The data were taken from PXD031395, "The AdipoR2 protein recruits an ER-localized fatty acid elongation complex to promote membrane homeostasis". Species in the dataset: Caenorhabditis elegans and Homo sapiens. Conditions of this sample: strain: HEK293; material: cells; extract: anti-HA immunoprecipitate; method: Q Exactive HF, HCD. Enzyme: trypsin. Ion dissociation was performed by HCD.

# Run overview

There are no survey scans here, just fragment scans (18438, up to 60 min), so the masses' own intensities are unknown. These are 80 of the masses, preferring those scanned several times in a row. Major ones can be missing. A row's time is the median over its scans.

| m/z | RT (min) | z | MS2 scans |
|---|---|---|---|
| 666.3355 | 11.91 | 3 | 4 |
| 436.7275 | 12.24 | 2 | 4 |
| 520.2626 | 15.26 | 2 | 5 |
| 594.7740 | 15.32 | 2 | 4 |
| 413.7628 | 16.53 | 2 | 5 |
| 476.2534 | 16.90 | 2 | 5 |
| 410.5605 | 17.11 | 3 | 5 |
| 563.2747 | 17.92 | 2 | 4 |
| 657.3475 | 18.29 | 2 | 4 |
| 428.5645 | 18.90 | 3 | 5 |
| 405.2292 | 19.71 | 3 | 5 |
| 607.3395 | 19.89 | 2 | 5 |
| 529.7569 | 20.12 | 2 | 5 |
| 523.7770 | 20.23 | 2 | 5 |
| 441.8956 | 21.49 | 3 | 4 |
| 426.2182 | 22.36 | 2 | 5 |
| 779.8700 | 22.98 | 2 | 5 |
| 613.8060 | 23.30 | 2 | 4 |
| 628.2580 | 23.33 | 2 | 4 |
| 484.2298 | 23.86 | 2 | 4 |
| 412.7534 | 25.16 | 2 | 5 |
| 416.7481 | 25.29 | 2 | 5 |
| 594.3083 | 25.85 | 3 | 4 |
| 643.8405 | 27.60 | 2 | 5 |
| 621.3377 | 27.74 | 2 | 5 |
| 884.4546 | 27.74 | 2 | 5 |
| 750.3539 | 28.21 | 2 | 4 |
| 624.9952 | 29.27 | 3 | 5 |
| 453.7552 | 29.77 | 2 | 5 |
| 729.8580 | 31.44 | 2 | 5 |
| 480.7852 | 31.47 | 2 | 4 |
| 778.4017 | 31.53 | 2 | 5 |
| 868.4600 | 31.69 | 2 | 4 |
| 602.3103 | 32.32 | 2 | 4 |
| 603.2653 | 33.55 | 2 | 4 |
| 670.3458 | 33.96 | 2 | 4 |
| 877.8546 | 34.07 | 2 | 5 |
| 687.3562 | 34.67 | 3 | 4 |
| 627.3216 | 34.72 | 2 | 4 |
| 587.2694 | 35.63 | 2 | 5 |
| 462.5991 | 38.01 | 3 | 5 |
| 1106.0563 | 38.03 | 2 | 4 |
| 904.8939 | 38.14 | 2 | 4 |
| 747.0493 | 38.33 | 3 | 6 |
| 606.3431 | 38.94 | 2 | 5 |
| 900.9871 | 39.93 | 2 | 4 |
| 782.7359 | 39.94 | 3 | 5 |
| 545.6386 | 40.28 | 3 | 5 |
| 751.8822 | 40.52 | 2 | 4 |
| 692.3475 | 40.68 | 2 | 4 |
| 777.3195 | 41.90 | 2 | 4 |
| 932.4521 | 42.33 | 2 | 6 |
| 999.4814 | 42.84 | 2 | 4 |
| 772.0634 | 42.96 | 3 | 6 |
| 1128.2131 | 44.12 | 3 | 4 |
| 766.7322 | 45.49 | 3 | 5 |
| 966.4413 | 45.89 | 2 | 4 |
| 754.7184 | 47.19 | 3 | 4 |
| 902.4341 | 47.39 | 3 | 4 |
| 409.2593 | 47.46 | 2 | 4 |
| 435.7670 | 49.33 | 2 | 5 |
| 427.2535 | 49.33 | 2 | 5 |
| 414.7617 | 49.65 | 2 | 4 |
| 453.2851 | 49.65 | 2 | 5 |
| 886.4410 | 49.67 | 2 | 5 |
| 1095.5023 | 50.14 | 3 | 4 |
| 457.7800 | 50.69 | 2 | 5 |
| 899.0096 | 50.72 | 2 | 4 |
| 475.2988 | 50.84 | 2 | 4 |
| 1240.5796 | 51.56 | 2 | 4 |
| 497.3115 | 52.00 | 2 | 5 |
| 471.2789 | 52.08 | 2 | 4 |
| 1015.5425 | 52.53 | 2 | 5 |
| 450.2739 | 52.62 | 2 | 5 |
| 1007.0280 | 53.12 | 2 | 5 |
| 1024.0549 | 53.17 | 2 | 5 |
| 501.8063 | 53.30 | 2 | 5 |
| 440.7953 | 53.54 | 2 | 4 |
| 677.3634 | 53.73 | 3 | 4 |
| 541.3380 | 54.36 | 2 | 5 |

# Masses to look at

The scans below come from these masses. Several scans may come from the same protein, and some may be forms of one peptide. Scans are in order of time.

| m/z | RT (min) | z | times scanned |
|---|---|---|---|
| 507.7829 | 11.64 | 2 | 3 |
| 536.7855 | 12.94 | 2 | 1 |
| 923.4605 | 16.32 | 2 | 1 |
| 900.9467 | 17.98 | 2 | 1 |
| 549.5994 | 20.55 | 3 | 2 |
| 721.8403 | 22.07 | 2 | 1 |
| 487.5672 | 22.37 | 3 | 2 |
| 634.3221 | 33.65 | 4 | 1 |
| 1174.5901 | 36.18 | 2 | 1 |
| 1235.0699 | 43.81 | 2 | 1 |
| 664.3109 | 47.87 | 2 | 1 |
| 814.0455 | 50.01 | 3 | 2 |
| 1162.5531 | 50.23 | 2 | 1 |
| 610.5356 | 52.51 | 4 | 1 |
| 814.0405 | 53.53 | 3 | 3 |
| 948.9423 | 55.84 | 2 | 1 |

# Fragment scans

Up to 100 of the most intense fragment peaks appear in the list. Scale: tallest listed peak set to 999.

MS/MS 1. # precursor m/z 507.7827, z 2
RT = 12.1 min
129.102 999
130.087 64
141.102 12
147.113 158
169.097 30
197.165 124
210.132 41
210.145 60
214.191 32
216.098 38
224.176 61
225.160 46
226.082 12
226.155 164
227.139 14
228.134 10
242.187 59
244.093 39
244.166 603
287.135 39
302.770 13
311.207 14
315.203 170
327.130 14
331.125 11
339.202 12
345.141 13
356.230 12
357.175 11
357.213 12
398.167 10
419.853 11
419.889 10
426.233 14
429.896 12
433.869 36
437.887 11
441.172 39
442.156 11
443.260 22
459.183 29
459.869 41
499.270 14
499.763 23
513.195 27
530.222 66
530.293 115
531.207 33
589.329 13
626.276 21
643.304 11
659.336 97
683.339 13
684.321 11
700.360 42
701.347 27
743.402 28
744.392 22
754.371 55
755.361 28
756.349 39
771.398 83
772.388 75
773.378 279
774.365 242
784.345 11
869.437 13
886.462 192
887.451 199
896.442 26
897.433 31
Plausible peptides:
#1 KLNESQAPK (99%)
Identified fragments:
m/z 129.102: y_1-H2O
m/z 130.087: y_1-NH3
m/z 141.102: AP-CO internal
m/z 147.113: y_1
m/z 169.097: AP internal
m/z 214.191: a_2
m/z 216.098: SQ internal
m/z 224.176: b_2-H2O
m/z 225.160: b_2-NH3
m/z 226.082: NE-H2O internal
m/z 226.155: y_2-H2O
m/z 227.139: y_2-NH3
m/z 228.134: LN internal
m/z 242.187: b_2
m/z 244.093: NE internal
m/z 244.166: y_2
m/z 287.135: SQA internal
m/z 315.203: y_3
m/z 327.130: ESQ-H2O internal
m/z 331.125: NES internal
m/z 339.202: b_3-NH3
m/z 345.141: ESQ internal
m/z 356.230: b_3
m/z 357.175: LNE internal
m/z 426.233: y_4-NH3
m/z 443.260: y_4
m/z 459.183: NESQ internal
m/z 499.270: precursor-NH3^2
m/z 530.293: y_5
m/z 659.336: y_6
m/z 683.339: b_6-NH3
m/z 700.360: b_6
m/z 743.402: a_7
m/z 754.371: b_7-NH3
m/z 755.361: y_7-H2O
m/z 756.349: y_7-NH3
m/z 771.398: b_7
m/z 773.378: y_7
m/z 869.437: y_8-NH3
m/z 886.462: y_8

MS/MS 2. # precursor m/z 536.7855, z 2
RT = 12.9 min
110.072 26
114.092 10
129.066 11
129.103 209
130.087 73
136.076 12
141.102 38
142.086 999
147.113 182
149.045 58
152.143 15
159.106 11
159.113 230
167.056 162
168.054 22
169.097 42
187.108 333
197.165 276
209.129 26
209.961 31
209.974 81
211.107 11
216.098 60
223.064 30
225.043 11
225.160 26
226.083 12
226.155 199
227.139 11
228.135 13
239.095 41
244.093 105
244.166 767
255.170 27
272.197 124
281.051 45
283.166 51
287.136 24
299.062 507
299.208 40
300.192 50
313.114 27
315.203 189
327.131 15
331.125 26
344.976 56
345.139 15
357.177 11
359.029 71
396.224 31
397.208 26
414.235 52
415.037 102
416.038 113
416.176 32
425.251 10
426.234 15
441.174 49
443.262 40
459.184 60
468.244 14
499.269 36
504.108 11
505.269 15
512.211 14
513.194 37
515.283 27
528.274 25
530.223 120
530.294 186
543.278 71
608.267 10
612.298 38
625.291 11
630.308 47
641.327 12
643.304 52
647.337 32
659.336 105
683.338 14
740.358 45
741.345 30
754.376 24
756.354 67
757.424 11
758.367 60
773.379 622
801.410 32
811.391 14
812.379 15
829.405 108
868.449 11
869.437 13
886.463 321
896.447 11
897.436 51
Compared with scan 1, the neutral mass is about 58.01 Da heavier. The peaks in common include scan 1's y_1, y_2, y_3, y_4, y_5, y_6, y_7 and y_8. Moved by the same mass: that scan's b_2 to 300.192, b_3 to 414.235, b_6 to 758.367, b_7 to 829.405.
Plausible peptides:
#1 K[Carboxymethyl]LNESQAPK (75%)
#2 something unlisted (25%)
Identified fragments:
m/z 129.103: y_1-H2O
m/z 130.087: y_1-NH3
m/z 141.102: AP-CO internal
m/z 147.113: y_1
m/z 159.113: a_1
m/z 169.097: AP internal
m/z 216.098: SQ internal
m/z 226.083: NE-H2O internal
m/z 226.155: y_2-H2O
m/z 227.139: y_2-NH3
m/z 228.135: LN internal
m/z 244.093: NE internal
m/z 244.166: y_2
m/z 272.197: a_2
m/z 283.166: b_2-NH3
m/z 287.136: SQA internal
m/z 300.192: b_2
m/z 313.114: NES-H2O internal
m/z 315.203: y_3
m/z 327.131: ESQ-H2O internal
m/z 331.125: NES internal
m/z 345.139: ESQ internal
m/z 357.177: LNE internal
m/z 396.224: b_3-H2O
m/z 397.208: b_3-NH3
m/z 414.235: b_3
m/z 416.176: ESQA internal
m/z 425.251: y_4-H2O
m/z 426.234: y_4-NH3
m/z 443.262: y_4
m/z 459.184: NESQ internal
m/z 515.283: a_4
m/z 528.274: precursor-NH3^2
m/z 530.294: y_5
m/z 543.278: b_4
m/z 612.298: b_5-H2O
m/z 630.308: b_5
m/z 641.327: y_6-H2O
m/z 659.336: y_6
m/z 740.358: b_6-H2O
m/z 741.345: b_6-NH3
m/z 756.354: y_7-NH3
m/z 758.367: b_6
m/z 773.379: y_7
m/z 801.410: a_7
m/z 811.391: b_7-H2O
m/z 812.379: b_7-NH3
m/z 829.405: b_7
m/z 868.449: y_8-H2O
m/z 869.437: y_8-NH3
m/z 886.463: y_8

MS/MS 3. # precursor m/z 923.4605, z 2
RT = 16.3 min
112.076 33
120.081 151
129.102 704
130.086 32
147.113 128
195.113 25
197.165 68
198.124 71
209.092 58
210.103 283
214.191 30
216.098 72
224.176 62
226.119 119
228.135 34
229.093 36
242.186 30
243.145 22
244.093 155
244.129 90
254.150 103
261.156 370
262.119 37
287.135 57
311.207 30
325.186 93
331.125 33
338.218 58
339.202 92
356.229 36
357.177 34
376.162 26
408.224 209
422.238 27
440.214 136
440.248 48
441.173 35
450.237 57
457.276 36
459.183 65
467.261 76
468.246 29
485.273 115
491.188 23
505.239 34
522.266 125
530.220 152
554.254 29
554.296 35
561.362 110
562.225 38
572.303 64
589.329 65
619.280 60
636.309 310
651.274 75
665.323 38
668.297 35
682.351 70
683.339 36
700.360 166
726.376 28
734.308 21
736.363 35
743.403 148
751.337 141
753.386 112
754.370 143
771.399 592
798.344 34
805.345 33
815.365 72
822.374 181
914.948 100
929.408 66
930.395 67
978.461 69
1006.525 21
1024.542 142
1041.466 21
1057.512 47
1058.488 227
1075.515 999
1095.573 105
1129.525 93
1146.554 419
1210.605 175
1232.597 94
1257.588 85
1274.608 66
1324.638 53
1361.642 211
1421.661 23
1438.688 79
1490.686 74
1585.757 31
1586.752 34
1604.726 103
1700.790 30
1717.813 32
Compared with scan 1, this peptide measures about 831.36 Da heavier. The peaks in common include that scan's b_2, b_3, b_6, b_7 and y_1. Moved by the same mass: scan 1's y_2 to 1075.515 (y_9 here), y_3 to 1146.554 (y_10 here), y_4 to 1274.608 (y_11 here), y_5 to 1361.642 (y_12 here), y_6 to 1490.686 (y_13 here).
Plausible peptides:
#1 KLNESQAPK[Formyl]ADNNFNK (90%)
Identified fragments:
m/z 120.081: immonium F
m/z 129.102: y_1-H2O
m/z 130.086: y_1-NH3
m/z 147.113: y_1
m/z 214.191: a_2
m/z 216.098: SQ internal
m/z 224.176: b_2-H2O
m/z 228.135: LN internal
m/z 229.093: NN internal
m/z 242.186: b_2
m/z 243.145: y_2-H2O
m/z 244.093: NE internal
m/z 244.129: y_2-NH3
m/z 254.150: PK[Formyl] internal
m/z 261.156: y_2
m/z 262.119: NF internal
m/z 287.135: SQA internal
m/z 325.186: APK[Formyl] internal
m/z 331.125: NES internal
m/z 338.218: b_3-H2O
m/z 339.202: b_3-NH3
m/z 356.229: b_3
m/z 357.177: LNE internal
m/z 376.162: NNF internal
m/z 408.224: y_3
m/z 440.214: PK[Formyl]AD internal
m/z 457.276: a_4
m/z 459.183: NESQ internal
m/z 467.261: b_4-H2O
m/z 468.246: b_4-NH3
m/z 485.273: b_4
m/z 491.188: DNNF internal
m/z 505.239: y_4-NH3
m/z 522.266: y_4
m/z 554.254: PK[Formyl]ADN internal
m/z 554.296: b_5-H2O
m/z 572.303: b_5
m/z 619.280: y_5-NH3
m/z 636.309: y_5
m/z 668.297: PK[Formyl]ADNN internal
m/z 682.351: b_6-H2O
m/z 683.339: b_6-NH3
m/z 700.360: b_6
m/z 734.308: y_6-NH3
m/z 743.403: a_7
m/z 751.337: y_6
m/z 753.386: b_7-H2O
m/z 754.370: b_7-NH3
m/z 771.399: b_7
m/z 805.345: y_7-NH3
m/z 822.374: y_7
m/z 914.948: precursor-NH3^2
m/z 978.461: y_8
m/z 1006.525: b_9-H2O
m/z 1024.542: b_9
m/z 1057.512: y_9-H2O
m/z 1058.488: y_9-NH3
m/z 1075.515: y_9
m/z 1095.573: b_10
m/z 1129.525: y_10-NH3
m/z 1146.554: y_10
m/z 1210.605: b_11
m/z 1257.588: y_11-NH3
m/z 1274.608: y_11
m/z 1324.638: b_12
m/z 1361.642: y_12
m/z 1421.661: b_13-NH3
m/z 1438.688: b_13
m/z 1490.686: y_13
m/z 1585.757: b_14
m/z 1586.752: b_14 iso1
m/z 1604.726: y_14
m/z 1700.790: y_15-NH3
m/z 1717.813: y_15

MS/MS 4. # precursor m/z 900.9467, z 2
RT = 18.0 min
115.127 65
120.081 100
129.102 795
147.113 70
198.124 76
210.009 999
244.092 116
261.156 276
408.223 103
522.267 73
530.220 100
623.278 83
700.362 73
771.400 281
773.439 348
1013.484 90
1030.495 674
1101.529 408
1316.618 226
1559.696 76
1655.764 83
Compared with scan 3, this peptide measures about 45.03 Da lighter. Shared peaks include scan 3's b_6, b_7, y_1, y_2, y_3 and y_4. Shifted by that mass: scan 3's y_9 to 1030.495, y_10 to 1101.529, y_12 to 1316.618, y_14 to 1559.696.
Plausible peptides:
#1 KLNESQAPKADN[Ammonia-loss]NFNK (60%)
#2 KLNESQAPKADNN[Ammonia-loss]FNK (10%)
#3 something unlisted (30%)
Identified fragments, taking the likeliest candidate:
m/z 120.081: immonium F
m/z 129.102: y_1-H2O
m/z 147.113: y_1
m/z 244.092: NE internal
m/z 261.156: y_2
m/z 408.223: y_3
m/z 522.267: y_4
m/z 623.278: PKADN[Ammonia-loss]N internal
m/z 700.362: b_6
m/z 771.400: b_7
m/z 1030.495: y_9
m/z 1101.529: y_10
m/z 1316.618: y_12
m/z 1559.696: y_14
m/z 1655.764: y_15-NH3

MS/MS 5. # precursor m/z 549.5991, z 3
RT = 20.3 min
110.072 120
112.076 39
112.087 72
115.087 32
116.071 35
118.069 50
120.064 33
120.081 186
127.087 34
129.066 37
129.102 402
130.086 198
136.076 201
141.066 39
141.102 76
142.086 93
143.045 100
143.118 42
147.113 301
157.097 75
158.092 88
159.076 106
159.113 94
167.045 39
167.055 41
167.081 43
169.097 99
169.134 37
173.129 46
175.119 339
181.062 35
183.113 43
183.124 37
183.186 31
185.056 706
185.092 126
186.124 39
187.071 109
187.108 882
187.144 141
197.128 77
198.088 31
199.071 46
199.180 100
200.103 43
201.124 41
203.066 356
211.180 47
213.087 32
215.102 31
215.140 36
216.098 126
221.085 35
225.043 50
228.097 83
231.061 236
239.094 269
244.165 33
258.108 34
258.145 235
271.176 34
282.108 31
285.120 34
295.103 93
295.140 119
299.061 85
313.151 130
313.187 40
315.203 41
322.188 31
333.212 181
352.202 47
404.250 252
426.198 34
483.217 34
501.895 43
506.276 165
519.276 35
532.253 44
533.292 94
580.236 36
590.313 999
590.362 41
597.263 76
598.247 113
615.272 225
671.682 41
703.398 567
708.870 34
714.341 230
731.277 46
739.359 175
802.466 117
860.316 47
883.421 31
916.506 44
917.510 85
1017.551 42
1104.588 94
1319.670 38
Plausible peptides:
#1 DDPSQSTNVLGEAK[Carboxymethyl]K (75%)
#2 something unlisted (25%)
Identified fragments:
m/z 129.102: y_1-H2O
m/z 130.086: y_1-NH3
m/z 147.113: y_1
m/z 203.066: a_2
m/z 231.061: b_2
m/z 258.108: GEA internal
m/z 258.145: y_4-H2O^2
m/z 295.140: PSQ-H2O internal
m/z 313.151: PSQ internal
m/z 315.203: y_2-H2O
m/z 333.212: y_2
m/z 352.202: y_6^2
m/z 404.250: y_3
m/z 533.292: y_4
m/z 590.313: y_5
m/z 615.272: PSQSTN internal
m/z 703.398: y_6
m/z 708.870: y_13^2
m/z 731.277: b_7
m/z 802.466: y_7
m/z 916.506: y_8
m/z 1017.551: y_9
m/z 1104.588: y_10
m/z 1319.670: y_12

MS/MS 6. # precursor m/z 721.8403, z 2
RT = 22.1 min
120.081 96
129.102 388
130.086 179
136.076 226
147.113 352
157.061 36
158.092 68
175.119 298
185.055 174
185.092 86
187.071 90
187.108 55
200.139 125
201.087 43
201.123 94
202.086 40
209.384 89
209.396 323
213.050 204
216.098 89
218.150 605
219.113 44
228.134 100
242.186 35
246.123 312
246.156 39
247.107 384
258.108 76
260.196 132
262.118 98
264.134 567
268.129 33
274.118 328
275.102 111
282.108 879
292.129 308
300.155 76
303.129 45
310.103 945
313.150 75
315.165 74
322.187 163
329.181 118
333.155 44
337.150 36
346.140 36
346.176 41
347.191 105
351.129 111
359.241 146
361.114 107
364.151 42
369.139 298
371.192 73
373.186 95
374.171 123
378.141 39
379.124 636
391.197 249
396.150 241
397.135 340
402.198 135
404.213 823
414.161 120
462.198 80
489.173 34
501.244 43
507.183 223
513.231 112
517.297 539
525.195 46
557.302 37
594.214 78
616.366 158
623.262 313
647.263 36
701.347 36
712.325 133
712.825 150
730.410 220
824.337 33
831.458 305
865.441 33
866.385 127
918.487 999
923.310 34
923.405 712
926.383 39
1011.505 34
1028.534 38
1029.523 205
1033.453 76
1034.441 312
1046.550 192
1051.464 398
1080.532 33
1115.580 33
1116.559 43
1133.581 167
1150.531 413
Plausible peptides:
#1 D[Dehydrated]DPSQSTNVLGEAK (45%)
#2 DD[Dehydrated]PSQSTNVLGEAK (45%)
Identified fragments, taking the likeliest candidate:
m/z 129.102: y_1-H2O
m/z 130.086: y_1-NH3
m/z 147.113: y_1
m/z 185.055: a_2
m/z 185.092: PS internal
m/z 187.071: GE internal
m/z 200.139: y_2-H2O
m/z 201.087: EA internal
m/z 201.123: y_2-NH3
m/z 213.050: b_2
m/z 216.098: SQ internal
m/z 218.150: y_2
m/z 258.108: GEA internal
m/z 282.108: a_3
m/z 300.155: LGE internal
m/z 303.129: SQS internal
m/z 310.103: b_3
m/z 313.150: PSQ internal
m/z 315.165: TNV internal
m/z 329.181: y_3-H2O
m/z 347.191: y_3
m/z 369.139: a_4
m/z 371.192: LGEA internal
m/z 379.124: b_4-H2O
m/z 397.135: b_4
m/z 402.198: STNV internal
m/z 404.213: y_4
m/z 507.183: b_5-H2O
m/z 517.297: y_5
m/z 525.195: b_5
m/z 594.214: b_6-H2O
m/z 616.366: y_6
m/z 730.410: y_7
m/z 831.458: y_8
m/z 918.487: y_9
m/z 926.383: b_9
m/z 1028.534: y_10-H2O
m/z 1029.523: y_10-NH3
m/z 1046.550: y_10
m/z 1116.559: y_11-NH3
m/z 1133.581: y_11

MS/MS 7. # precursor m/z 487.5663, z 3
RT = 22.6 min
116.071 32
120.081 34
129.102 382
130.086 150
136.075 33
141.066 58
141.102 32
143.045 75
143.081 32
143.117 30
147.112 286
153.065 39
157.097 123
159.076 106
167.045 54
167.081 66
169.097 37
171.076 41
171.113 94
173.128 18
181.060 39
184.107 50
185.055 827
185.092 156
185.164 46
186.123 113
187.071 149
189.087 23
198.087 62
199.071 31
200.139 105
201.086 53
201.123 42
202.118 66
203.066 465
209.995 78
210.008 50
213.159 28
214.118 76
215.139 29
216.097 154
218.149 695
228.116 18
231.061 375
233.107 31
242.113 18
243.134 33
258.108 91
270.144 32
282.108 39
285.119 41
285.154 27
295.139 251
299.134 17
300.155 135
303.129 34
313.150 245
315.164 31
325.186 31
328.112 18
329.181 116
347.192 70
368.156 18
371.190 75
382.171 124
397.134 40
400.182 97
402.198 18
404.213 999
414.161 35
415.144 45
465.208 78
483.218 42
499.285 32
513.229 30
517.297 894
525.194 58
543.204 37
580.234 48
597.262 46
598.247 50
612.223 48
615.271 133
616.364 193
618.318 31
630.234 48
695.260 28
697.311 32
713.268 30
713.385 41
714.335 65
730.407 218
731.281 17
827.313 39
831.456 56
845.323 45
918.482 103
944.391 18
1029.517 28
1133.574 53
Plausible peptides:
#1 DDPSQSTNVLGEAK (99%)
Identified fragments:
m/z 129.102: y_1-H2O
m/z 130.086: y_1-NH3
m/z 143.117: LG-CO internal
m/z 147.112: y_1
m/z 157.097: PS-CO internal
m/z 159.076: GE-CO internal
m/z 167.081: PS-H2O internal
m/z 171.076: ST-H2O internal
m/z 171.113: LG internal
m/z 185.092: PS internal
m/z 185.164: VL-CO internal
m/z 186.123: NV-CO internal
m/z 187.071: GE internal
m/z 189.087: ST internal
m/z 198.087: SQ-H2O internal
m/z 200.139: y_2-H2O
m/z 201.086: EA internal
m/z 201.123: y_2-NH3
m/z 203.066: a_2
m/z 213.159: VL internal
m/z 214.118: NV internal
m/z 216.097: SQ internal
m/z 218.149: y_2
m/z 231.061: b_2
m/z 258.108: GEA internal
m/z 285.119: SQS-H2O internal
m/z 295.139: PSQ-H2O internal
m/z 300.155: LGE internal
m/z 303.129: SQS internal
m/z 313.150: PSQ internal
m/z 315.164: TNV internal
m/z 328.112: b_3
m/z 329.181: y_3-H2O
m/z 347.192: y_3
m/z 371.190: LGEA internal
m/z 397.134: b_4-H2O
m/z 400.182: PSQS internal
m/z 402.198: STNV internal
m/z 404.213: y_4
m/z 415.144: b_4
m/z 499.285: y_5-H2O
m/z 517.297: y_5
m/z 525.194: b_5-H2O
m/z 543.204: b_5
m/z 612.223: b_6-H2O
m/z 615.271: PSQSTN internal
m/z 616.364: y_6
m/z 630.234: b_6
m/z 713.268: b_7-H2O
m/z 713.385: y_7-NH3
m/z 730.407: y_7
m/z 731.281: b_7
m/z 827.313: b_8-H2O
m/z 831.456: y_8
m/z 845.323: b_8
m/z 918.482: y_9
m/z 944.391: b_9
m/z 1029.517: y_10-NH3
m/z 1133.574: y_11

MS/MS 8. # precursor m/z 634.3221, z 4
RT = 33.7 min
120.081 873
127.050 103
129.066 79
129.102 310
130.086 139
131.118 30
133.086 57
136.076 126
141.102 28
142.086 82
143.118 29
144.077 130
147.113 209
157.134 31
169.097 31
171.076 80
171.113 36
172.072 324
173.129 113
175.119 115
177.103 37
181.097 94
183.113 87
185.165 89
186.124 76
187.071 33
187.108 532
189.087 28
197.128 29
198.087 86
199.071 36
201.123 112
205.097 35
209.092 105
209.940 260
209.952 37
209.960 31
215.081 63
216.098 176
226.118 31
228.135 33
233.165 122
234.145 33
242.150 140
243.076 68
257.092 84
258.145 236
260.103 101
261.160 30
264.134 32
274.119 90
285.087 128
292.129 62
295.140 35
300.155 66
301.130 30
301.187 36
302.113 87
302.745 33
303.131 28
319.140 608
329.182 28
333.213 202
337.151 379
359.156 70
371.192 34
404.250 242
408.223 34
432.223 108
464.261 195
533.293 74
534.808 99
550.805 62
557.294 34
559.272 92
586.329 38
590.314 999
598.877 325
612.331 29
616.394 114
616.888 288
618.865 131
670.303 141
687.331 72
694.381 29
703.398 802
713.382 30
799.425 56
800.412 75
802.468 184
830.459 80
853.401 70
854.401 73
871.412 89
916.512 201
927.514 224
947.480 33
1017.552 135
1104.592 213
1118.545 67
Plausible peptides:
#1 NGFIQSLKDDPSQSTNVLGEAK[Carboxymethyl]K (75%)
#2 something unlisted (25%)
Identified fragments:
m/z 120.081: immonium F
m/z 129.102: y_1-H2O
m/z 130.086: y_1-NH3
m/z 143.118: LG-CO internal
m/z 144.077: a_2
m/z 147.113: y_1
m/z 171.076: ST-H2O internal
m/z 171.113: LG internal
m/z 172.072: b_2
m/z 173.129: SL-CO internal
m/z 177.103: GF-CO internal
m/z 183.113: SL-H2O internal
m/z 187.071: GE internal
m/z 189.087: ST internal
m/z 198.087: QS-H2O internal
m/z 201.123: SL internal
m/z 205.097: GF internal
m/z 216.098: QS internal
m/z 233.165: FI-CO internal
m/z 242.150: IQ internal
m/z 258.145: y_4-H2O^2
m/z 261.160: FI internal
m/z 300.155: LGE internal
m/z 301.130: b_3-H2O
m/z 302.113: b_3-NH3
m/z 303.131: SQS internal
m/z 319.140: b_3
m/z 329.182: IQS internal
m/z 333.213: y_2
m/z 359.156: KDD internal
m/z 371.192: LGEA internal
m/z 404.250: y_3
m/z 432.223: b_4
m/z 533.293: y_4
m/z 590.314: y_5
m/z 703.398: y_6
m/z 802.468: y_7
m/z 916.512: y_8
m/z 1017.552: y_9
m/z 1104.592: y_10
m/z 1118.545: b_10

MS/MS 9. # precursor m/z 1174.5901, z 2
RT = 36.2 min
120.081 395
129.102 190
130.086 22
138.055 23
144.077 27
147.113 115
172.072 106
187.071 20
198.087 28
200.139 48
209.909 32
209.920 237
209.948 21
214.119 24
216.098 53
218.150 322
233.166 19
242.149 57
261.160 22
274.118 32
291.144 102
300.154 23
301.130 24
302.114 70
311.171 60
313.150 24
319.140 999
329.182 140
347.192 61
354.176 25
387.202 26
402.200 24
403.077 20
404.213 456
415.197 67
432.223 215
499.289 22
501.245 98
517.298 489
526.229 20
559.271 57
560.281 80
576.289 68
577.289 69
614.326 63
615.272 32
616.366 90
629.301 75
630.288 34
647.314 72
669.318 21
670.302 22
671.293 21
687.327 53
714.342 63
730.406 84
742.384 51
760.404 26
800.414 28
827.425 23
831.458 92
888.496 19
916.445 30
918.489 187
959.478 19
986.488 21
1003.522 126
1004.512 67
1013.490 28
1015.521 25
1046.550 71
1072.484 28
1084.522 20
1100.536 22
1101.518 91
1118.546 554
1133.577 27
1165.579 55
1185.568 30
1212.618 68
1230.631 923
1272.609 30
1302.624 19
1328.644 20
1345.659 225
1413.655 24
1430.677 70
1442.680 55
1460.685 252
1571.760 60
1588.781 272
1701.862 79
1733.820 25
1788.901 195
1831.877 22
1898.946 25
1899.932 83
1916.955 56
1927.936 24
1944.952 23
Compared with scan 7, the neutral mass is about 887.49 Da heavier. The peaks in common include scan 7's y_3, y_4, y_5, y_6, y_7, y_8, y_9 and y_11. Moved by the same mass: scan 7's b_2 to 1118.546 (b_10 here), b_4 to 1302.624 (b_12 here), b_5 to 1430.677 (b_13 here), b_9 to 1831.877 (b_17 here).
Plausible peptides:
#1 NGFIQSLKDDPSQSTNVLGEAK (99%)
Identified fragments:
m/z 120.081: immonium F
m/z 129.102: y_1-H2O
m/z 130.086: y_1-NH3
m/z 144.077: a_2
m/z 147.113: y_1
m/z 172.072: b_2
m/z 187.071: GE internal
m/z 198.087: QS-H2O internal
m/z 200.139: y_2-H2O
m/z 214.119: NV internal
m/z 216.098: QS internal
m/z 218.150: y_2
m/z 233.166: FI-CO internal
m/z 242.149: IQ internal
m/z 261.160: FI internal
m/z 291.144: a_3
m/z 300.154: LGE internal
m/z 301.130: b_3-H2O
m/z 302.114: b_3-NH3
m/z 313.150: PSQ internal
m/z 319.140: b_3
m/z 329.182: y_3-H2O
m/z 347.192: y_3
m/z 402.200: STNV internal
m/z 404.213: y_4
m/z 415.197: b_4-NH3
m/z 432.223: b_4
m/z 499.289: y_5-H2O
m/z 517.298: y_5
m/z 560.281: b_5
m/z 615.272: PSQSTN internal
m/z 616.366: y_6
m/z 629.301: b_6-H2O
m/z 630.288: b_6-NH3
m/z 647.314: b_6
m/z 730.406: y_7
m/z 742.384: b_7-H2O
m/z 760.404: b_7
m/z 831.458: y_8
m/z 888.496: b_8
m/z 916.445: b_17^2
m/z 918.489: y_9
m/z 986.488: b_9-NH3
m/z 1003.522: b_9
m/z 1015.521: y_19^2
m/z 1046.550: y_10
m/z 1100.536: b_10-H2O
m/z 1118.546: b_10
m/z 1133.577: y_11
m/z 1165.579: precursor-H2O^2
m/z 1212.618: y_12-H2O
m/z 1230.631: y_12
m/z 1302.624: b_12
m/z 1345.659: y_13
m/z 1413.655: b_13-NH3
m/z 1430.677: b_13
m/z 1442.680: y_14-H2O
m/z 1460.685: y_14
m/z 1571.760: y_15-NH3
m/z 1588.781: y_15
m/z 1701.862: y_16
m/z 1788.901: y_17
m/z 1831.877: b_17
m/z 1898.946: y_18-H2O
m/z 1899.932: y_18-NH3
m/z 1916.955: y_18
m/z 1927.936: b_18-NH3
m/z 1944.952: b_18

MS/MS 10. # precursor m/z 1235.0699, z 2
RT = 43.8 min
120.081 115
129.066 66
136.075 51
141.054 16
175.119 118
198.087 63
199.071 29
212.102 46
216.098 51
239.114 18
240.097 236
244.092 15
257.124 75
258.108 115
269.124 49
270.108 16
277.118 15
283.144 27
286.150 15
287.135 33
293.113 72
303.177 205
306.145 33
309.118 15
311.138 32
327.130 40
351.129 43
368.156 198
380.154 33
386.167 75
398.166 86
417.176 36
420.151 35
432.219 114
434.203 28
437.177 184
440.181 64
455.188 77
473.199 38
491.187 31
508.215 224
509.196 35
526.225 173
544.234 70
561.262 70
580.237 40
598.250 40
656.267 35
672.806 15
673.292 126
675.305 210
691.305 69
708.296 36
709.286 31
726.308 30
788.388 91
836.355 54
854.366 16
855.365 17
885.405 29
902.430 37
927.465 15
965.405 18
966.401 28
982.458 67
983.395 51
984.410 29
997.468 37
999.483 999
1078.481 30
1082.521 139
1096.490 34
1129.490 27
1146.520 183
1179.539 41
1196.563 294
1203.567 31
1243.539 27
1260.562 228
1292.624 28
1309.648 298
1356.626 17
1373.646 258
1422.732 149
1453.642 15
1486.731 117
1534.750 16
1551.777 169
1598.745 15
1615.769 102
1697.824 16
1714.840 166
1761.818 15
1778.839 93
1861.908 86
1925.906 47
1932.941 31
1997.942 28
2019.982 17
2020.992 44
Plausible peptides: no peptide assigned

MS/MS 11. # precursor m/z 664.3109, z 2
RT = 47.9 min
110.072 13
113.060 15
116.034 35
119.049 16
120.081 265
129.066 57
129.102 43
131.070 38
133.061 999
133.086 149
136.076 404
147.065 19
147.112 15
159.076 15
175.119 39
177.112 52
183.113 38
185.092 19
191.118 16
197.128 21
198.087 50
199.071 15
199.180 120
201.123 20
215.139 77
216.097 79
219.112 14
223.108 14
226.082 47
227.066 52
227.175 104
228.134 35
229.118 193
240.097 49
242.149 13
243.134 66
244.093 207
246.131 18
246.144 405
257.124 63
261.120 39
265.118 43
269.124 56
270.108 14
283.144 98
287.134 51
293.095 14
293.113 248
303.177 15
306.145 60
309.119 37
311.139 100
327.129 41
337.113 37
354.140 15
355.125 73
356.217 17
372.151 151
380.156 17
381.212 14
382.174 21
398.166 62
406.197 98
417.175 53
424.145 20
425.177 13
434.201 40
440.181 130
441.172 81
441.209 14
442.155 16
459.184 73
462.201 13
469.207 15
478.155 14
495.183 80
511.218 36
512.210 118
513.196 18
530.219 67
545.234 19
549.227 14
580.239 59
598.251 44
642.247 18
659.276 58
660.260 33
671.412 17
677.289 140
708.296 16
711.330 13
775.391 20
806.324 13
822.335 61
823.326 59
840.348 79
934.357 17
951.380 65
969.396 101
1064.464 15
Plausible peptides:
#1 DQQSAFYEILN (98%)
Identified fragments:
m/z 116.034: y_1-NH3
m/z 120.081: immonium F
m/z 133.061: y_1
m/z 136.076: immonium Y
m/z 159.076: SA internal
m/z 191.118: AF-CO internal
m/z 199.180: IL-CO internal
m/z 215.139: EI-CO internal
m/z 216.097: a_2
m/z 219.112: AF internal
m/z 226.082: b_2-H2O
m/z 227.066: b_2-NH3
m/z 227.175: IL internal
m/z 228.134: y_2-H2O
m/z 229.118: y_2-NH3
m/z 243.134: EI internal
m/z 244.093: b_2
m/z 246.144: y_2
m/z 257.124: QQ internal
m/z 265.118: YE-CO internal
m/z 269.124: QSA-H2O internal
m/z 283.144: FY-CO internal
m/z 287.134: QSA internal
m/z 293.113: YE internal
m/z 306.145: SAF internal
m/z 311.139: FY internal
m/z 354.140: b_3-H2O
m/z 355.125: b_3-NH3
m/z 356.217: EIL internal
m/z 372.151: b_3
m/z 382.174: AFY internal
m/z 406.197: YEI internal
m/z 434.201: QSAF internal
m/z 440.181: FYE internal
m/z 441.172: b_4-H2O
m/z 442.155: b_4-NH3
m/z 459.184: b_4
m/z 469.207: SAFY internal
m/z 511.218: AFYE internal
m/z 512.210: b_5-H2O
m/z 513.196: b_5-NH3
m/z 530.219: b_5
m/z 659.276: b_6-H2O
m/z 660.260: b_6-NH3
m/z 677.289: b_6
m/z 822.335: b_7-H2O
m/z 823.326: b_7-NH3
m/z 840.348: b_7
m/z 951.380: b_8-H2O
m/z 969.396: b_8
m/z 1064.464: b_9-H2O

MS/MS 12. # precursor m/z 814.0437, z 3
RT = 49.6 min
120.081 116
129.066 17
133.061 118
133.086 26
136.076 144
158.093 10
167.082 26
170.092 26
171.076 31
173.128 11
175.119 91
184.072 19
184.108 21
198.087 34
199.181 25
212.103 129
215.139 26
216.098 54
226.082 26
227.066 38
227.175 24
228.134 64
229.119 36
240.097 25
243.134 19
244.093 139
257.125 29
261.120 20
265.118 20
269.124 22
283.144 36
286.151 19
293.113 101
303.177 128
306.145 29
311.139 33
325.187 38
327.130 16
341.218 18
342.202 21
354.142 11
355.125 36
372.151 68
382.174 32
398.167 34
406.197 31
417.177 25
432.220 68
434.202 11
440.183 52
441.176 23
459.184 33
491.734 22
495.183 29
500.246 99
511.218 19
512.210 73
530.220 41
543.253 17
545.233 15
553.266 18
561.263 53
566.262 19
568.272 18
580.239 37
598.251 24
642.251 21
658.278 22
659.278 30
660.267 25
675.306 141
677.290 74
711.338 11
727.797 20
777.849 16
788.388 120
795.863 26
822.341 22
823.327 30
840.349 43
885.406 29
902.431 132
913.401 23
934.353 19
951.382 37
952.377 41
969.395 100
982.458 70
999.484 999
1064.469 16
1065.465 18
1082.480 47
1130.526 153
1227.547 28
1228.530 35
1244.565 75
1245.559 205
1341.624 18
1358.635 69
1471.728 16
Compared with scan 11, this peptide measures about 1112.50 Da heavier. Recurring here: scan 11's b_2, b_3, b_4, b_5, b_6, b_7 and b_8. Moved by the same mass: scan 11's y_1 to 1245.559 (y_10 here), y_2 to 1358.635 (y_11 here).
Plausible peptides:
#1 DQQSAFYEILN[Deamidated]MPNLNEEQR (98%)
Identified fragments:
m/z 120.081: immonium F
m/z 136.076: immonium Y
m/z 158.093: y_1-NH3
m/z 175.119: y_1
m/z 184.108: PN-CO internal
m/z 199.181: IL-CO internal
m/z 212.103: PN internal
m/z 215.139: EI-CO internal
m/z 216.098: a_2
m/z 226.082: b_2-H2O
m/z 227.066: b_2-NH3
m/z 227.175: IL internal
m/z 228.134: NL internal
m/z 229.119: LN[Deamidated] internal
m/z 243.134: EI internal
m/z 244.093: b_2
m/z 257.125: QQ internal
m/z 265.118: YE-CO internal
m/z 283.144: FY-CO internal
m/z 286.151: y_2-NH3
m/z 293.113: YE internal
m/z 303.177: y_2
m/z 306.145: SAF internal
m/z 311.139: FY internal
m/z 325.187: PNL internal
m/z 342.202: ILN[Deamidated] internal
m/z 354.142: b_3-H2O
m/z 355.125: b_3-NH3
m/z 372.151: b_3
m/z 382.174: AFY internal
m/z 406.197: YEI internal
m/z 432.220: y_3
m/z 434.202: QSAF internal
m/z 440.183: FYE internal
m/z 441.176: b_4-H2O
m/z 459.184: b_4
m/z 491.734: y_8-NH3^2
m/z 500.246: y_8^2
m/z 511.218: AFYE internal
m/z 512.210: b_5-H2O
m/z 530.220: b_5
m/z 543.253: y_4-H2O
m/z 553.266: FYEI internal
m/z 561.263: y_4
m/z 568.272: PNLNE internal
m/z 658.278: y_5-NH3
m/z 659.278: b_6-H2O
m/z 660.267: b_6-NH3
m/z 675.306: y_5
m/z 677.290: b_6
m/z 788.388: y_6
m/z 822.341: b_7-H2O
m/z 823.327: b_7-NH3
m/z 840.349: b_7
m/z 885.406: y_7-NH3
m/z 902.431: y_7
m/z 951.382: b_8-H2O
m/z 952.377: b_8-NH3
m/z 969.395: b_8
m/z 982.458: y_8-NH3
m/z 999.484: y_8
m/z 1064.469: b_9-H2O
m/z 1065.465: b_9-H2O iso1
m/z 1082.480: b_9
m/z 1130.526: y_9
m/z 1227.547: y_10-H2O
m/z 1228.530: y_10-NH3
m/z 1245.559: y_10
m/z 1358.635: y_11
m/z 1471.728: y_12

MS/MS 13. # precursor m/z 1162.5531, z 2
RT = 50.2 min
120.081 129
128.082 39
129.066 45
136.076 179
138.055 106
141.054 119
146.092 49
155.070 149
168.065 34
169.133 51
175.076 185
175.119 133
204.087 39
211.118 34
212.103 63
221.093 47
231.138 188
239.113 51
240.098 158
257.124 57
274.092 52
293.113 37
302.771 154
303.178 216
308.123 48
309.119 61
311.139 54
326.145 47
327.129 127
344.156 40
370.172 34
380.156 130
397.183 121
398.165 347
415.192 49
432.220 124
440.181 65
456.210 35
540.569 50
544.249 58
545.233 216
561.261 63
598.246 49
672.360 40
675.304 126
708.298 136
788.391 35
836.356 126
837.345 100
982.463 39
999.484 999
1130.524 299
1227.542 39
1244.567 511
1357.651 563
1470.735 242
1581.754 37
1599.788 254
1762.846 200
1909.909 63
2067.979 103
Compared with scan 12, the neutral mass is about 116.02 Da lighter. The peaks in common include scan 12's y_1, y_2, y_3, y_4, y_5, y_6, y_8 and y_9.
Plausible peptides:
#1 QQSAFYEILNMPNLNEEQR (99%)
Identified fragments:
m/z 120.081: immonium F
m/z 136.076: immonium Y
m/z 175.119: y_1
m/z 212.103: PN internal
m/z 239.113: b_2-H2O
m/z 240.098: b_2-NH3
m/z 257.124: b_2
m/z 293.113: YE internal
m/z 303.178: y_2
m/z 311.139: FY internal
m/z 326.145: b_3-H2O
m/z 327.129: b_3-NH3
m/z 344.156: b_3
m/z 397.183: b_4-H2O
m/z 398.165: b_4-NH3
m/z 415.192: b_4
m/z 432.220: y_3
m/z 440.181: FYE internal
m/z 544.249: b_5-H2O
m/z 545.233: b_5-NH3
m/z 561.261: y_4
m/z 675.304: y_5
m/z 708.298: b_6-NH3
m/z 788.391: y_6
m/z 836.356: b_7-H2O
m/z 837.345: b_7-NH3
m/z 982.463: y_8-NH3
m/z 999.484: y_8
m/z 1130.524: y_9
m/z 1227.542: y_10-NH3
m/z 1244.567: y_10
m/z 1357.651: y_11
m/z 1470.735: y_12
m/z 1581.754: y_13-H2O
m/z 1599.788: y_13
m/z 1762.846: y_14
m/z 1909.909: y_15
m/z 2067.979: y_17

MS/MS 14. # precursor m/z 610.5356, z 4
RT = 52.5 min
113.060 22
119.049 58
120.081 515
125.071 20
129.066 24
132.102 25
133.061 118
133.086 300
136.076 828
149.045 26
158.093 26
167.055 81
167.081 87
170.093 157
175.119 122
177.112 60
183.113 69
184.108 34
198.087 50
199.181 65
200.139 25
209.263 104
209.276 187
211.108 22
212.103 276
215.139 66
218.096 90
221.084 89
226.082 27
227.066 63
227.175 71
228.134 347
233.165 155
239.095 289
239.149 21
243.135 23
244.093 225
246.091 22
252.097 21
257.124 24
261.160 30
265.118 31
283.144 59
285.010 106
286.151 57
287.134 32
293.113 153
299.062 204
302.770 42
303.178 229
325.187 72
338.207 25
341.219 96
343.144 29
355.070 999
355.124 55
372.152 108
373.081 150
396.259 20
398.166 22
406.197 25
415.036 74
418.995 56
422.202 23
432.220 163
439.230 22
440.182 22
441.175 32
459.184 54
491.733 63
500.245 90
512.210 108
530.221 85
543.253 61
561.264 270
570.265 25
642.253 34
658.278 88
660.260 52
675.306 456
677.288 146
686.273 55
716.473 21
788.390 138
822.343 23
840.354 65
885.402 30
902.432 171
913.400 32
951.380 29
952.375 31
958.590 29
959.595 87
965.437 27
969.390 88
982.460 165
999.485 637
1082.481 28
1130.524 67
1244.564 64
Relative to scan 12, the neutral mass is about 1.00 Da lighter. Recurring here: that scan's y_3, y_4, y_5, y_6, y_7, y_8, y_8^2 and y_9. Shifted by that mass: that scan's y_10 to 1244.564.
Plausible peptides:
#1 DQQSAFYEILNMPNLNEEQR (99%)
Identified fragments:
m/z 120.081: immonium F
m/z 136.076: immonium Y
m/z 158.093: y_1-NH3
m/z 175.119: y_1
m/z 184.108: PN-CO internal
m/z 199.181: IL-CO internal
m/z 200.139: LN-CO internal
m/z 212.103: PN internal
m/z 215.139: EI-CO internal
m/z 218.096: NM-CO internal
m/z 226.082: b_2-H2O
m/z 227.066: b_2-NH3
m/z 227.175: IL internal
m/z 228.134: LN internal
m/z 243.135: EI internal
m/z 244.093: b_2
m/z 246.091: NM internal
m/z 257.124: QQ internal
m/z 265.118: YE-CO internal
m/z 286.151: y_2-NH3
m/z 287.134: QSA internal
m/z 293.113: YE internal
m/z 303.178: y_2
m/z 325.187: PNL internal
m/z 341.219: ILN internal
m/z 343.144: NMP internal
m/z 355.124: b_3-NH3
m/z 372.152: b_3
m/z 406.197: YEI internal
m/z 432.220: y_3
m/z 439.230: PNLN internal
m/z 440.182: FYE internal
m/z 441.175: b_4-H2O
m/z 459.184: b_4
m/z 491.733: y_8-NH3^2
m/z 500.245: y_8^2
m/z 512.210: b_5-H2O
m/z 530.221: b_5
m/z 543.253: y_4-H2O
m/z 561.264: y_4
m/z 658.278: y_5-NH3
m/z 660.260: b_6-NH3
m/z 675.306: y_5
m/z 677.288: b_6
m/z 788.390: y_6
m/z 822.343: b_7-H2O
m/z 840.354: b_7
m/z 885.402: y_7-NH3
m/z 902.432: y_7
m/z 951.380: b_8-H2O
m/z 952.375: b_8-NH3
m/z 969.390: b_8
m/z 982.460: y_8-NH3
m/z 999.485: y_8
m/z 1082.481: b_9
m/z 1130.524: y_9
m/z 1244.564: y_10

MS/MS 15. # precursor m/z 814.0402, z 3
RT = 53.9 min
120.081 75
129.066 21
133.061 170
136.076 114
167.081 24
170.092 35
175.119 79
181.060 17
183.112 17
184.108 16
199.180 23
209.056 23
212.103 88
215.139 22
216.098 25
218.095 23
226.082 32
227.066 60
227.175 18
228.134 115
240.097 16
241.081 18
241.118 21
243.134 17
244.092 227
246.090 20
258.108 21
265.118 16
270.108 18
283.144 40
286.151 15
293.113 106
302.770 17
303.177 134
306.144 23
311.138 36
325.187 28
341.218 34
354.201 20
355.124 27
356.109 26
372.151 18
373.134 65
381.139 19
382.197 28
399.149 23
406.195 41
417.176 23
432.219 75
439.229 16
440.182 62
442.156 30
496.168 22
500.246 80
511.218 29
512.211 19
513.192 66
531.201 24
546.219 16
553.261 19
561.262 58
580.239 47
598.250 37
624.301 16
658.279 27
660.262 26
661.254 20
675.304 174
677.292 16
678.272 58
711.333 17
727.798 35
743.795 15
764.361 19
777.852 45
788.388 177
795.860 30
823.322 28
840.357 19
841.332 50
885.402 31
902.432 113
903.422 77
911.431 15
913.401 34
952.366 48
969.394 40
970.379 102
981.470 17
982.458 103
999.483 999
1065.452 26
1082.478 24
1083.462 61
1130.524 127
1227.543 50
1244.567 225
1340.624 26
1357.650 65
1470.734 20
Same precursor as scan 12, but 4 min later. A modification may sit on another residue here, which would move the fragments between the two sites. The peaks in common include that scan's y_3, y_4, y_5, y_6, y_7, y_8, y_8^2 and y_9.
Plausible peptides:
#1 DQQ[Deamidated]SAFYEILNMPNLNEEQR (99%)
Identified fragments:
m/z 120.081: immonium F
m/z 136.076: immonium Y
m/z 175.119: y_1
m/z 184.108: PN-CO internal
m/z 199.180: IL-CO internal
m/z 212.103: PN internal
m/z 215.139: EI-CO internal
m/z 216.098: a_2
m/z 218.095: NM-CO internal
m/z 226.082: b_2-H2O
m/z 227.066: b_2-NH3
m/z 227.175: IL internal
m/z 228.134: LN internal
m/z 243.134: EI internal
m/z 244.092: b_2
m/z 246.090: NM internal
m/z 258.108: QQ[Deamidated] internal
m/z 265.118: YE-CO internal
m/z 283.144: FY-CO internal
m/z 286.151: y_2-NH3
m/z 293.113: YE internal
m/z 303.177: y_2
m/z 306.144: SAF internal
m/z 311.138: FY internal
m/z 325.187: PNL internal
m/z 341.218: ILN internal
m/z 355.124: b_3-H2O
m/z 356.109: b_3-NH3
m/z 373.134: b_3
m/z 406.195: YEI internal
m/z 432.219: y_3
m/z 439.229: PNLN internal
m/z 440.182: FYE internal
m/z 442.156: b_4-H2O
m/z 500.246: y_8^2
m/z 511.218: AFYE internal
m/z 513.192: b_5-H2O
m/z 531.201: b_5
m/z 553.261: FYEI internal
m/z 561.262: y_4
m/z 658.279: y_5-NH3
m/z 660.262: b_6-H2O
m/z 675.304: y_5
m/z 678.272: b_6
m/z 788.388: y_6
m/z 823.322: b_7-H2O
m/z 841.332: b_7
m/z 885.402: y_7-NH3
m/z 902.432: y_7
m/z 952.366: b_8-H2O
m/z 970.379: b_8
m/z 981.470: y_8-H2O
m/z 982.458: y_8-NH3
m/z 999.483: y_8
m/z 1065.452: b_9-H2O
m/z 1083.462: b_9
m/z 1130.524: y_9
m/z 1227.543: y_10-NH3
m/z 1244.567: y_10
m/z 1340.624: y_11-NH3
m/z 1357.650: y_11
m/z 1470.734: y_12

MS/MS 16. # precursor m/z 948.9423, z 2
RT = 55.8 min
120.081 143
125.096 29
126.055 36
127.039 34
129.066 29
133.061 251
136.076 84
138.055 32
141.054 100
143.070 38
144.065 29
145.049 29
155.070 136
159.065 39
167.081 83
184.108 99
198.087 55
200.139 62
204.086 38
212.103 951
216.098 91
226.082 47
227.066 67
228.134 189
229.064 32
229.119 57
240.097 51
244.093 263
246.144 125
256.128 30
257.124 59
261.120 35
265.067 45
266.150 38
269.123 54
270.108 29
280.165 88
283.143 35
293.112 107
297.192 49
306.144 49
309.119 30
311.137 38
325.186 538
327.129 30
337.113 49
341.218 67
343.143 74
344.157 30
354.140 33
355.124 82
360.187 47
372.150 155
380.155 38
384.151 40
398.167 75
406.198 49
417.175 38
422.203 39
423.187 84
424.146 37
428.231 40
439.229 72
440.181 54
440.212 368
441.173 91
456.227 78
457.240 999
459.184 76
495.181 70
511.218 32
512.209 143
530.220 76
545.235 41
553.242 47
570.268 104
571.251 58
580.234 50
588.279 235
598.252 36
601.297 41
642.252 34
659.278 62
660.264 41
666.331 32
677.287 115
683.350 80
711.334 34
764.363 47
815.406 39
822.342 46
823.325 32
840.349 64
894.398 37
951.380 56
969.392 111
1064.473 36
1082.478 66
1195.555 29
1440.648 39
Relative to scan 14, this peptide measures about 542.24 Da lighter. Shared peaks include scan 14's b_2, b_3, b_4, b_5, b_6, b_7, b_8 and b_9. Shifted by that mass: scan 14's y_5 to 133.061 (y_1 here), y_6 to 246.144 (y_2 here), y_7 to 360.187 (y_3 here), y_8 to 457.240 (y_4 here), y_9 to 588.279 (y_5 here).
Plausible peptides:
#1 DQQSAFYEILNMPNLN (99%)
Identified fragments:
m/z 120.081: immonium F
m/z 133.061: y_1
m/z 136.076: immonium Y
m/z 184.108: PN-CO internal
m/z 212.103: PN internal
m/z 216.098: a_2
m/z 226.082: b_2-H2O
m/z 227.066: b_2-NH3
m/z 228.134: y_2-H2O
m/z 229.119: y_2-NH3
m/z 244.093: b_2
m/z 246.144: y_2
m/z 257.124: QQ internal
m/z 283.143: FY-CO internal
m/z 293.112: YE internal
m/z 306.144: SAF internal
m/z 311.137: FY internal
m/z 325.186: PNL internal
m/z 341.218: ILN internal
m/z 343.143: NMP internal
m/z 344.157: a_3
m/z 354.140: b_3-H2O
m/z 355.124: b_3-NH3
m/z 360.187: y_3
m/z 372.150: b_3
m/z 406.198: YEI internal
m/z 439.229: y_4-H2O
m/z 440.181: FYE internal
m/z 440.212: y_4-NH3
m/z 441.173: b_4-H2O
m/z 456.227: LNMP internal
m/z 457.240: y_4
m/z 459.184: b_4
m/z 511.218: AFYE internal
m/z 512.209: b_5-H2O
m/z 530.220: b_5
m/z 571.251: y_5-NH3
m/z 588.279: y_5
m/z 659.278: b_6-H2O
m/z 660.264: b_6-NH3
m/z 677.287: b_6
m/z 815.406: y_7
m/z 822.342: b_7-H2O
m/z 823.325: b_7-NH3
m/z 840.349: b_7
m/z 951.380: b_8-H2O
m/z 969.392: b_8
m/z 1064.473: b_9-H2O
m/z 1082.478: b_9
m/z 1195.555: b_10
m/z 1440.648: b_12

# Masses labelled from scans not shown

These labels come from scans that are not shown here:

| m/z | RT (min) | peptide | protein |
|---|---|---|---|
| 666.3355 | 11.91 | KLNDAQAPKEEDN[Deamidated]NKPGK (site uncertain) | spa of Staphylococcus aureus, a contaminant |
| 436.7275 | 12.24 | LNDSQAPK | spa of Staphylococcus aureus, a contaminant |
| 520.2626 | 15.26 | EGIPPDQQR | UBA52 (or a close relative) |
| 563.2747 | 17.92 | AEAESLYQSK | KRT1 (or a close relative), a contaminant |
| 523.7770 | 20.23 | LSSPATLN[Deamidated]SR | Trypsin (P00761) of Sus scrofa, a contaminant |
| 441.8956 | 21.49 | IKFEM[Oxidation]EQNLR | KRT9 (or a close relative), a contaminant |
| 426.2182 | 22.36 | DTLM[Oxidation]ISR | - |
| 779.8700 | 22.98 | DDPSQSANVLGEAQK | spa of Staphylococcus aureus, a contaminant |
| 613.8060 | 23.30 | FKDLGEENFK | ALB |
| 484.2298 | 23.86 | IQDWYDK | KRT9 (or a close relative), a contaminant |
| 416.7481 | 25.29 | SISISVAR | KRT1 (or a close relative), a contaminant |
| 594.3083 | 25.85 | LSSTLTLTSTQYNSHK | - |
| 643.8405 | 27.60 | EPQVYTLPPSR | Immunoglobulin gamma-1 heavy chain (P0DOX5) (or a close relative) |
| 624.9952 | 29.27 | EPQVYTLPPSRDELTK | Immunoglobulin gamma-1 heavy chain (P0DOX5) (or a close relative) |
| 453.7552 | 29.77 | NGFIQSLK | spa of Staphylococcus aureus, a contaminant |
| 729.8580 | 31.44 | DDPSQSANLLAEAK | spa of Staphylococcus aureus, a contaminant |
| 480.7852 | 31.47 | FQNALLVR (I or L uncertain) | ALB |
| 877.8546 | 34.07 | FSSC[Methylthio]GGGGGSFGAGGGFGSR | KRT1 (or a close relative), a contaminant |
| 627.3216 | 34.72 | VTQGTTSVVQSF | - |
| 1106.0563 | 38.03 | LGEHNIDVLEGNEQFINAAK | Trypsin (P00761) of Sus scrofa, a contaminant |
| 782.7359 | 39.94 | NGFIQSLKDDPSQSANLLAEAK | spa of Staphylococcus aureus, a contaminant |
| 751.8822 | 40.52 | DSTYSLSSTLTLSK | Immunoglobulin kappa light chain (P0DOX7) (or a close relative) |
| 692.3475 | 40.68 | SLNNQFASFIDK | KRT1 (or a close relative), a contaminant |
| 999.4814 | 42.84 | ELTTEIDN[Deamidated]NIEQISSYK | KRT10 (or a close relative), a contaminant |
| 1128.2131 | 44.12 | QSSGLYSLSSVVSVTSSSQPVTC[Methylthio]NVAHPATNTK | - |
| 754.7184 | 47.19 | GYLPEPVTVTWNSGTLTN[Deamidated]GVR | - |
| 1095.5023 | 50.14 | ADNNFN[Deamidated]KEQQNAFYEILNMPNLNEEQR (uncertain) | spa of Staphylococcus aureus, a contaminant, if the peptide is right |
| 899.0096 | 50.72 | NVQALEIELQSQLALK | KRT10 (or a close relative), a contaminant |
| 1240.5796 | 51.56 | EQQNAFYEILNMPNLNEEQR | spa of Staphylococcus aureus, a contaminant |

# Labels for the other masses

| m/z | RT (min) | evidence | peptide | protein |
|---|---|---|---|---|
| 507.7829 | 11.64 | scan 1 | KLNESQAPK | spa of Staphylococcus aureus, a contaminant |
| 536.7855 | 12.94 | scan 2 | K[Carboxymethyl]LNESQAPK (uncertain) | spa of Staphylococcus aureus, a contaminant, if the peptide is right |
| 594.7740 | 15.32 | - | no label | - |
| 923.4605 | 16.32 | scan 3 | KLNESQAPK[Formyl]ADNNFNK | spa of Staphylococcus aureus, a contaminant |
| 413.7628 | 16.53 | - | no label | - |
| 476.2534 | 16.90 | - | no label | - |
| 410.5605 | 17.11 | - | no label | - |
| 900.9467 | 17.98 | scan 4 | KLNESQAPKADN[Ammonia-loss]NFNK (uncertain) | spa of Staphylococcus aureus, a contaminant, if the peptide is right |
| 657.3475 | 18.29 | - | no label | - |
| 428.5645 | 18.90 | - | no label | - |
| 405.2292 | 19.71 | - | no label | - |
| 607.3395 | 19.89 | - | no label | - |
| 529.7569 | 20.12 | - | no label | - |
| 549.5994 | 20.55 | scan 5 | DDPSQSTNVLGEAK[Carboxymethyl]K (uncertain) | spa of Staphylococcus aureus, a contaminant, if the peptide is right |
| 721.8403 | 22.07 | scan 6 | D[Dehydrated]DPSQSTNVLGEAK (site uncertain) | spa of Staphylococcus aureus, a contaminant |
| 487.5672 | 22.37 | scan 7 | DDPSQSTNVLGEAK | spa of Staphylococcus aureus, a contaminant |
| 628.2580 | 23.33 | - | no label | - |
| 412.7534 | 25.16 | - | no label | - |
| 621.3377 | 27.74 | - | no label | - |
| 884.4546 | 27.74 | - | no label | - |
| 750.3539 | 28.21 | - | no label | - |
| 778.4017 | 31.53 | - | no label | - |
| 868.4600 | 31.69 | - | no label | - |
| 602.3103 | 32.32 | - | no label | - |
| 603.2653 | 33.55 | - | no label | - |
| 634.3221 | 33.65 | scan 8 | NGFIQSLKDDPSQSTNVLGEAK[Carboxymethyl]K (uncertain) | spa of Staphylococcus aureus, a contaminant, if the peptide is right |
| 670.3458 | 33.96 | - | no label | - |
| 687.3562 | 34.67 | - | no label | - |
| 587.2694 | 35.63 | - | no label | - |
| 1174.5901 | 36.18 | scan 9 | NGFIQSLKDDPSQSTNVLGEAK | spa of Staphylococcus aureus, a contaminant |
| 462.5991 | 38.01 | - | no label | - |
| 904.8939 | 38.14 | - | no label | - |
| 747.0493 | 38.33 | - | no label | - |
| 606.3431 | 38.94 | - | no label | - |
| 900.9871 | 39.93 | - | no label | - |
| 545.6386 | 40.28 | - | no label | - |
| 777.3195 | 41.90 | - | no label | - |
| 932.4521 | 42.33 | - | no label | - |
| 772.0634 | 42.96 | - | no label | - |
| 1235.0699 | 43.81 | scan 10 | no label | - |
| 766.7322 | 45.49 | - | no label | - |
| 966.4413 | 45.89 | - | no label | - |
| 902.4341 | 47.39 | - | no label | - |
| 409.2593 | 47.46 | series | probably a PEG-type polymer or detergent, in a series 44.026 Da apart in neutral mass | - |
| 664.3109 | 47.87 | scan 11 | DQQSAFYEILN | spa of Staphylococcus aureus, a contaminant |
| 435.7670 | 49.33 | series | probably a PEG-type polymer or detergent, in a series 44.026 Da apart in neutral mass | - |
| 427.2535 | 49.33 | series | probably a PEG-type polymer or detergent, in a series 44.026 Da apart in neutral mass | - |
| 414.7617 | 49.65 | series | probably a PEG-type polymer or detergent, in a series 44.026 Da apart in neutral mass | - |
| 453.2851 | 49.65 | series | probably a PEG-type polymer or detergent, in a series 44.026 Da apart in neutral mass | - |
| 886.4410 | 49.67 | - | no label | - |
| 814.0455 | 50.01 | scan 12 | DQQSAFYEILN[Deamidated]MPNLNEEQR | spa of Staphylococcus aureus, a contaminant |
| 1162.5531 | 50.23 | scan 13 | QQSAFYEILNMPNLNEEQR | spa of Staphylococcus aureus, a contaminant |
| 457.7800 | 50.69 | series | probably a PEG-type polymer or detergent, in a series 44.026 Da apart in neutral mass | - |
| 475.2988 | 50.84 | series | probably a PEG-type polymer or detergent, in a series 44.026 Da apart in neutral mass | - |
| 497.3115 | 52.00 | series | probably a PEG-type polymer or detergent, in a series 44.026 Da apart in neutral mass | - |
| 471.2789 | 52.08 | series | probably a PEG-type polymer or detergent, in a series 44.026 Da apart in neutral mass | - |
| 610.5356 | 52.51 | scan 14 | DQQSAFYEILNMPNLNEEQR | spa of Staphylococcus aureus, a contaminant |
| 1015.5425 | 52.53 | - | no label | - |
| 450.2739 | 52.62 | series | probably a PEG-type polymer or detergent, in a series 44.026 Da apart in neutral mass | - |
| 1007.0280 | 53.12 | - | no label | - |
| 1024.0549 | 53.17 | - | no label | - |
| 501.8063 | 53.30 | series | probably a PEG-type polymer or detergent, in a series 44.026 Da apart in neutral mass | - |
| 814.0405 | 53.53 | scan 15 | DQQ[Deamidated]SAFYEILNMPNLNEEQR | spa of Staphylococcus aureus, a contaminant |
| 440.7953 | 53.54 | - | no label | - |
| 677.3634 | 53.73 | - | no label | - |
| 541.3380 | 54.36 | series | probably a PEG-type polymer or detergent, in a series 44.026 Da apart in neutral mass | - |
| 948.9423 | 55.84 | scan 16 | DQQSAFYEILNMPNLN | spa of Staphylococcus aureus, a contaminant |

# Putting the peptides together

- Scans 1, 3, 6, 7, 9, 11, 12, 13, 14, 15 and 16: 8 peptides of Immunoglobulin G-binding protein A (spa, P38507, Staphylococcus aureus), a common contaminant. These scans cover residues 103-160 of its 508 residues. Scans 2, 4, 5 and 8 may belong here too.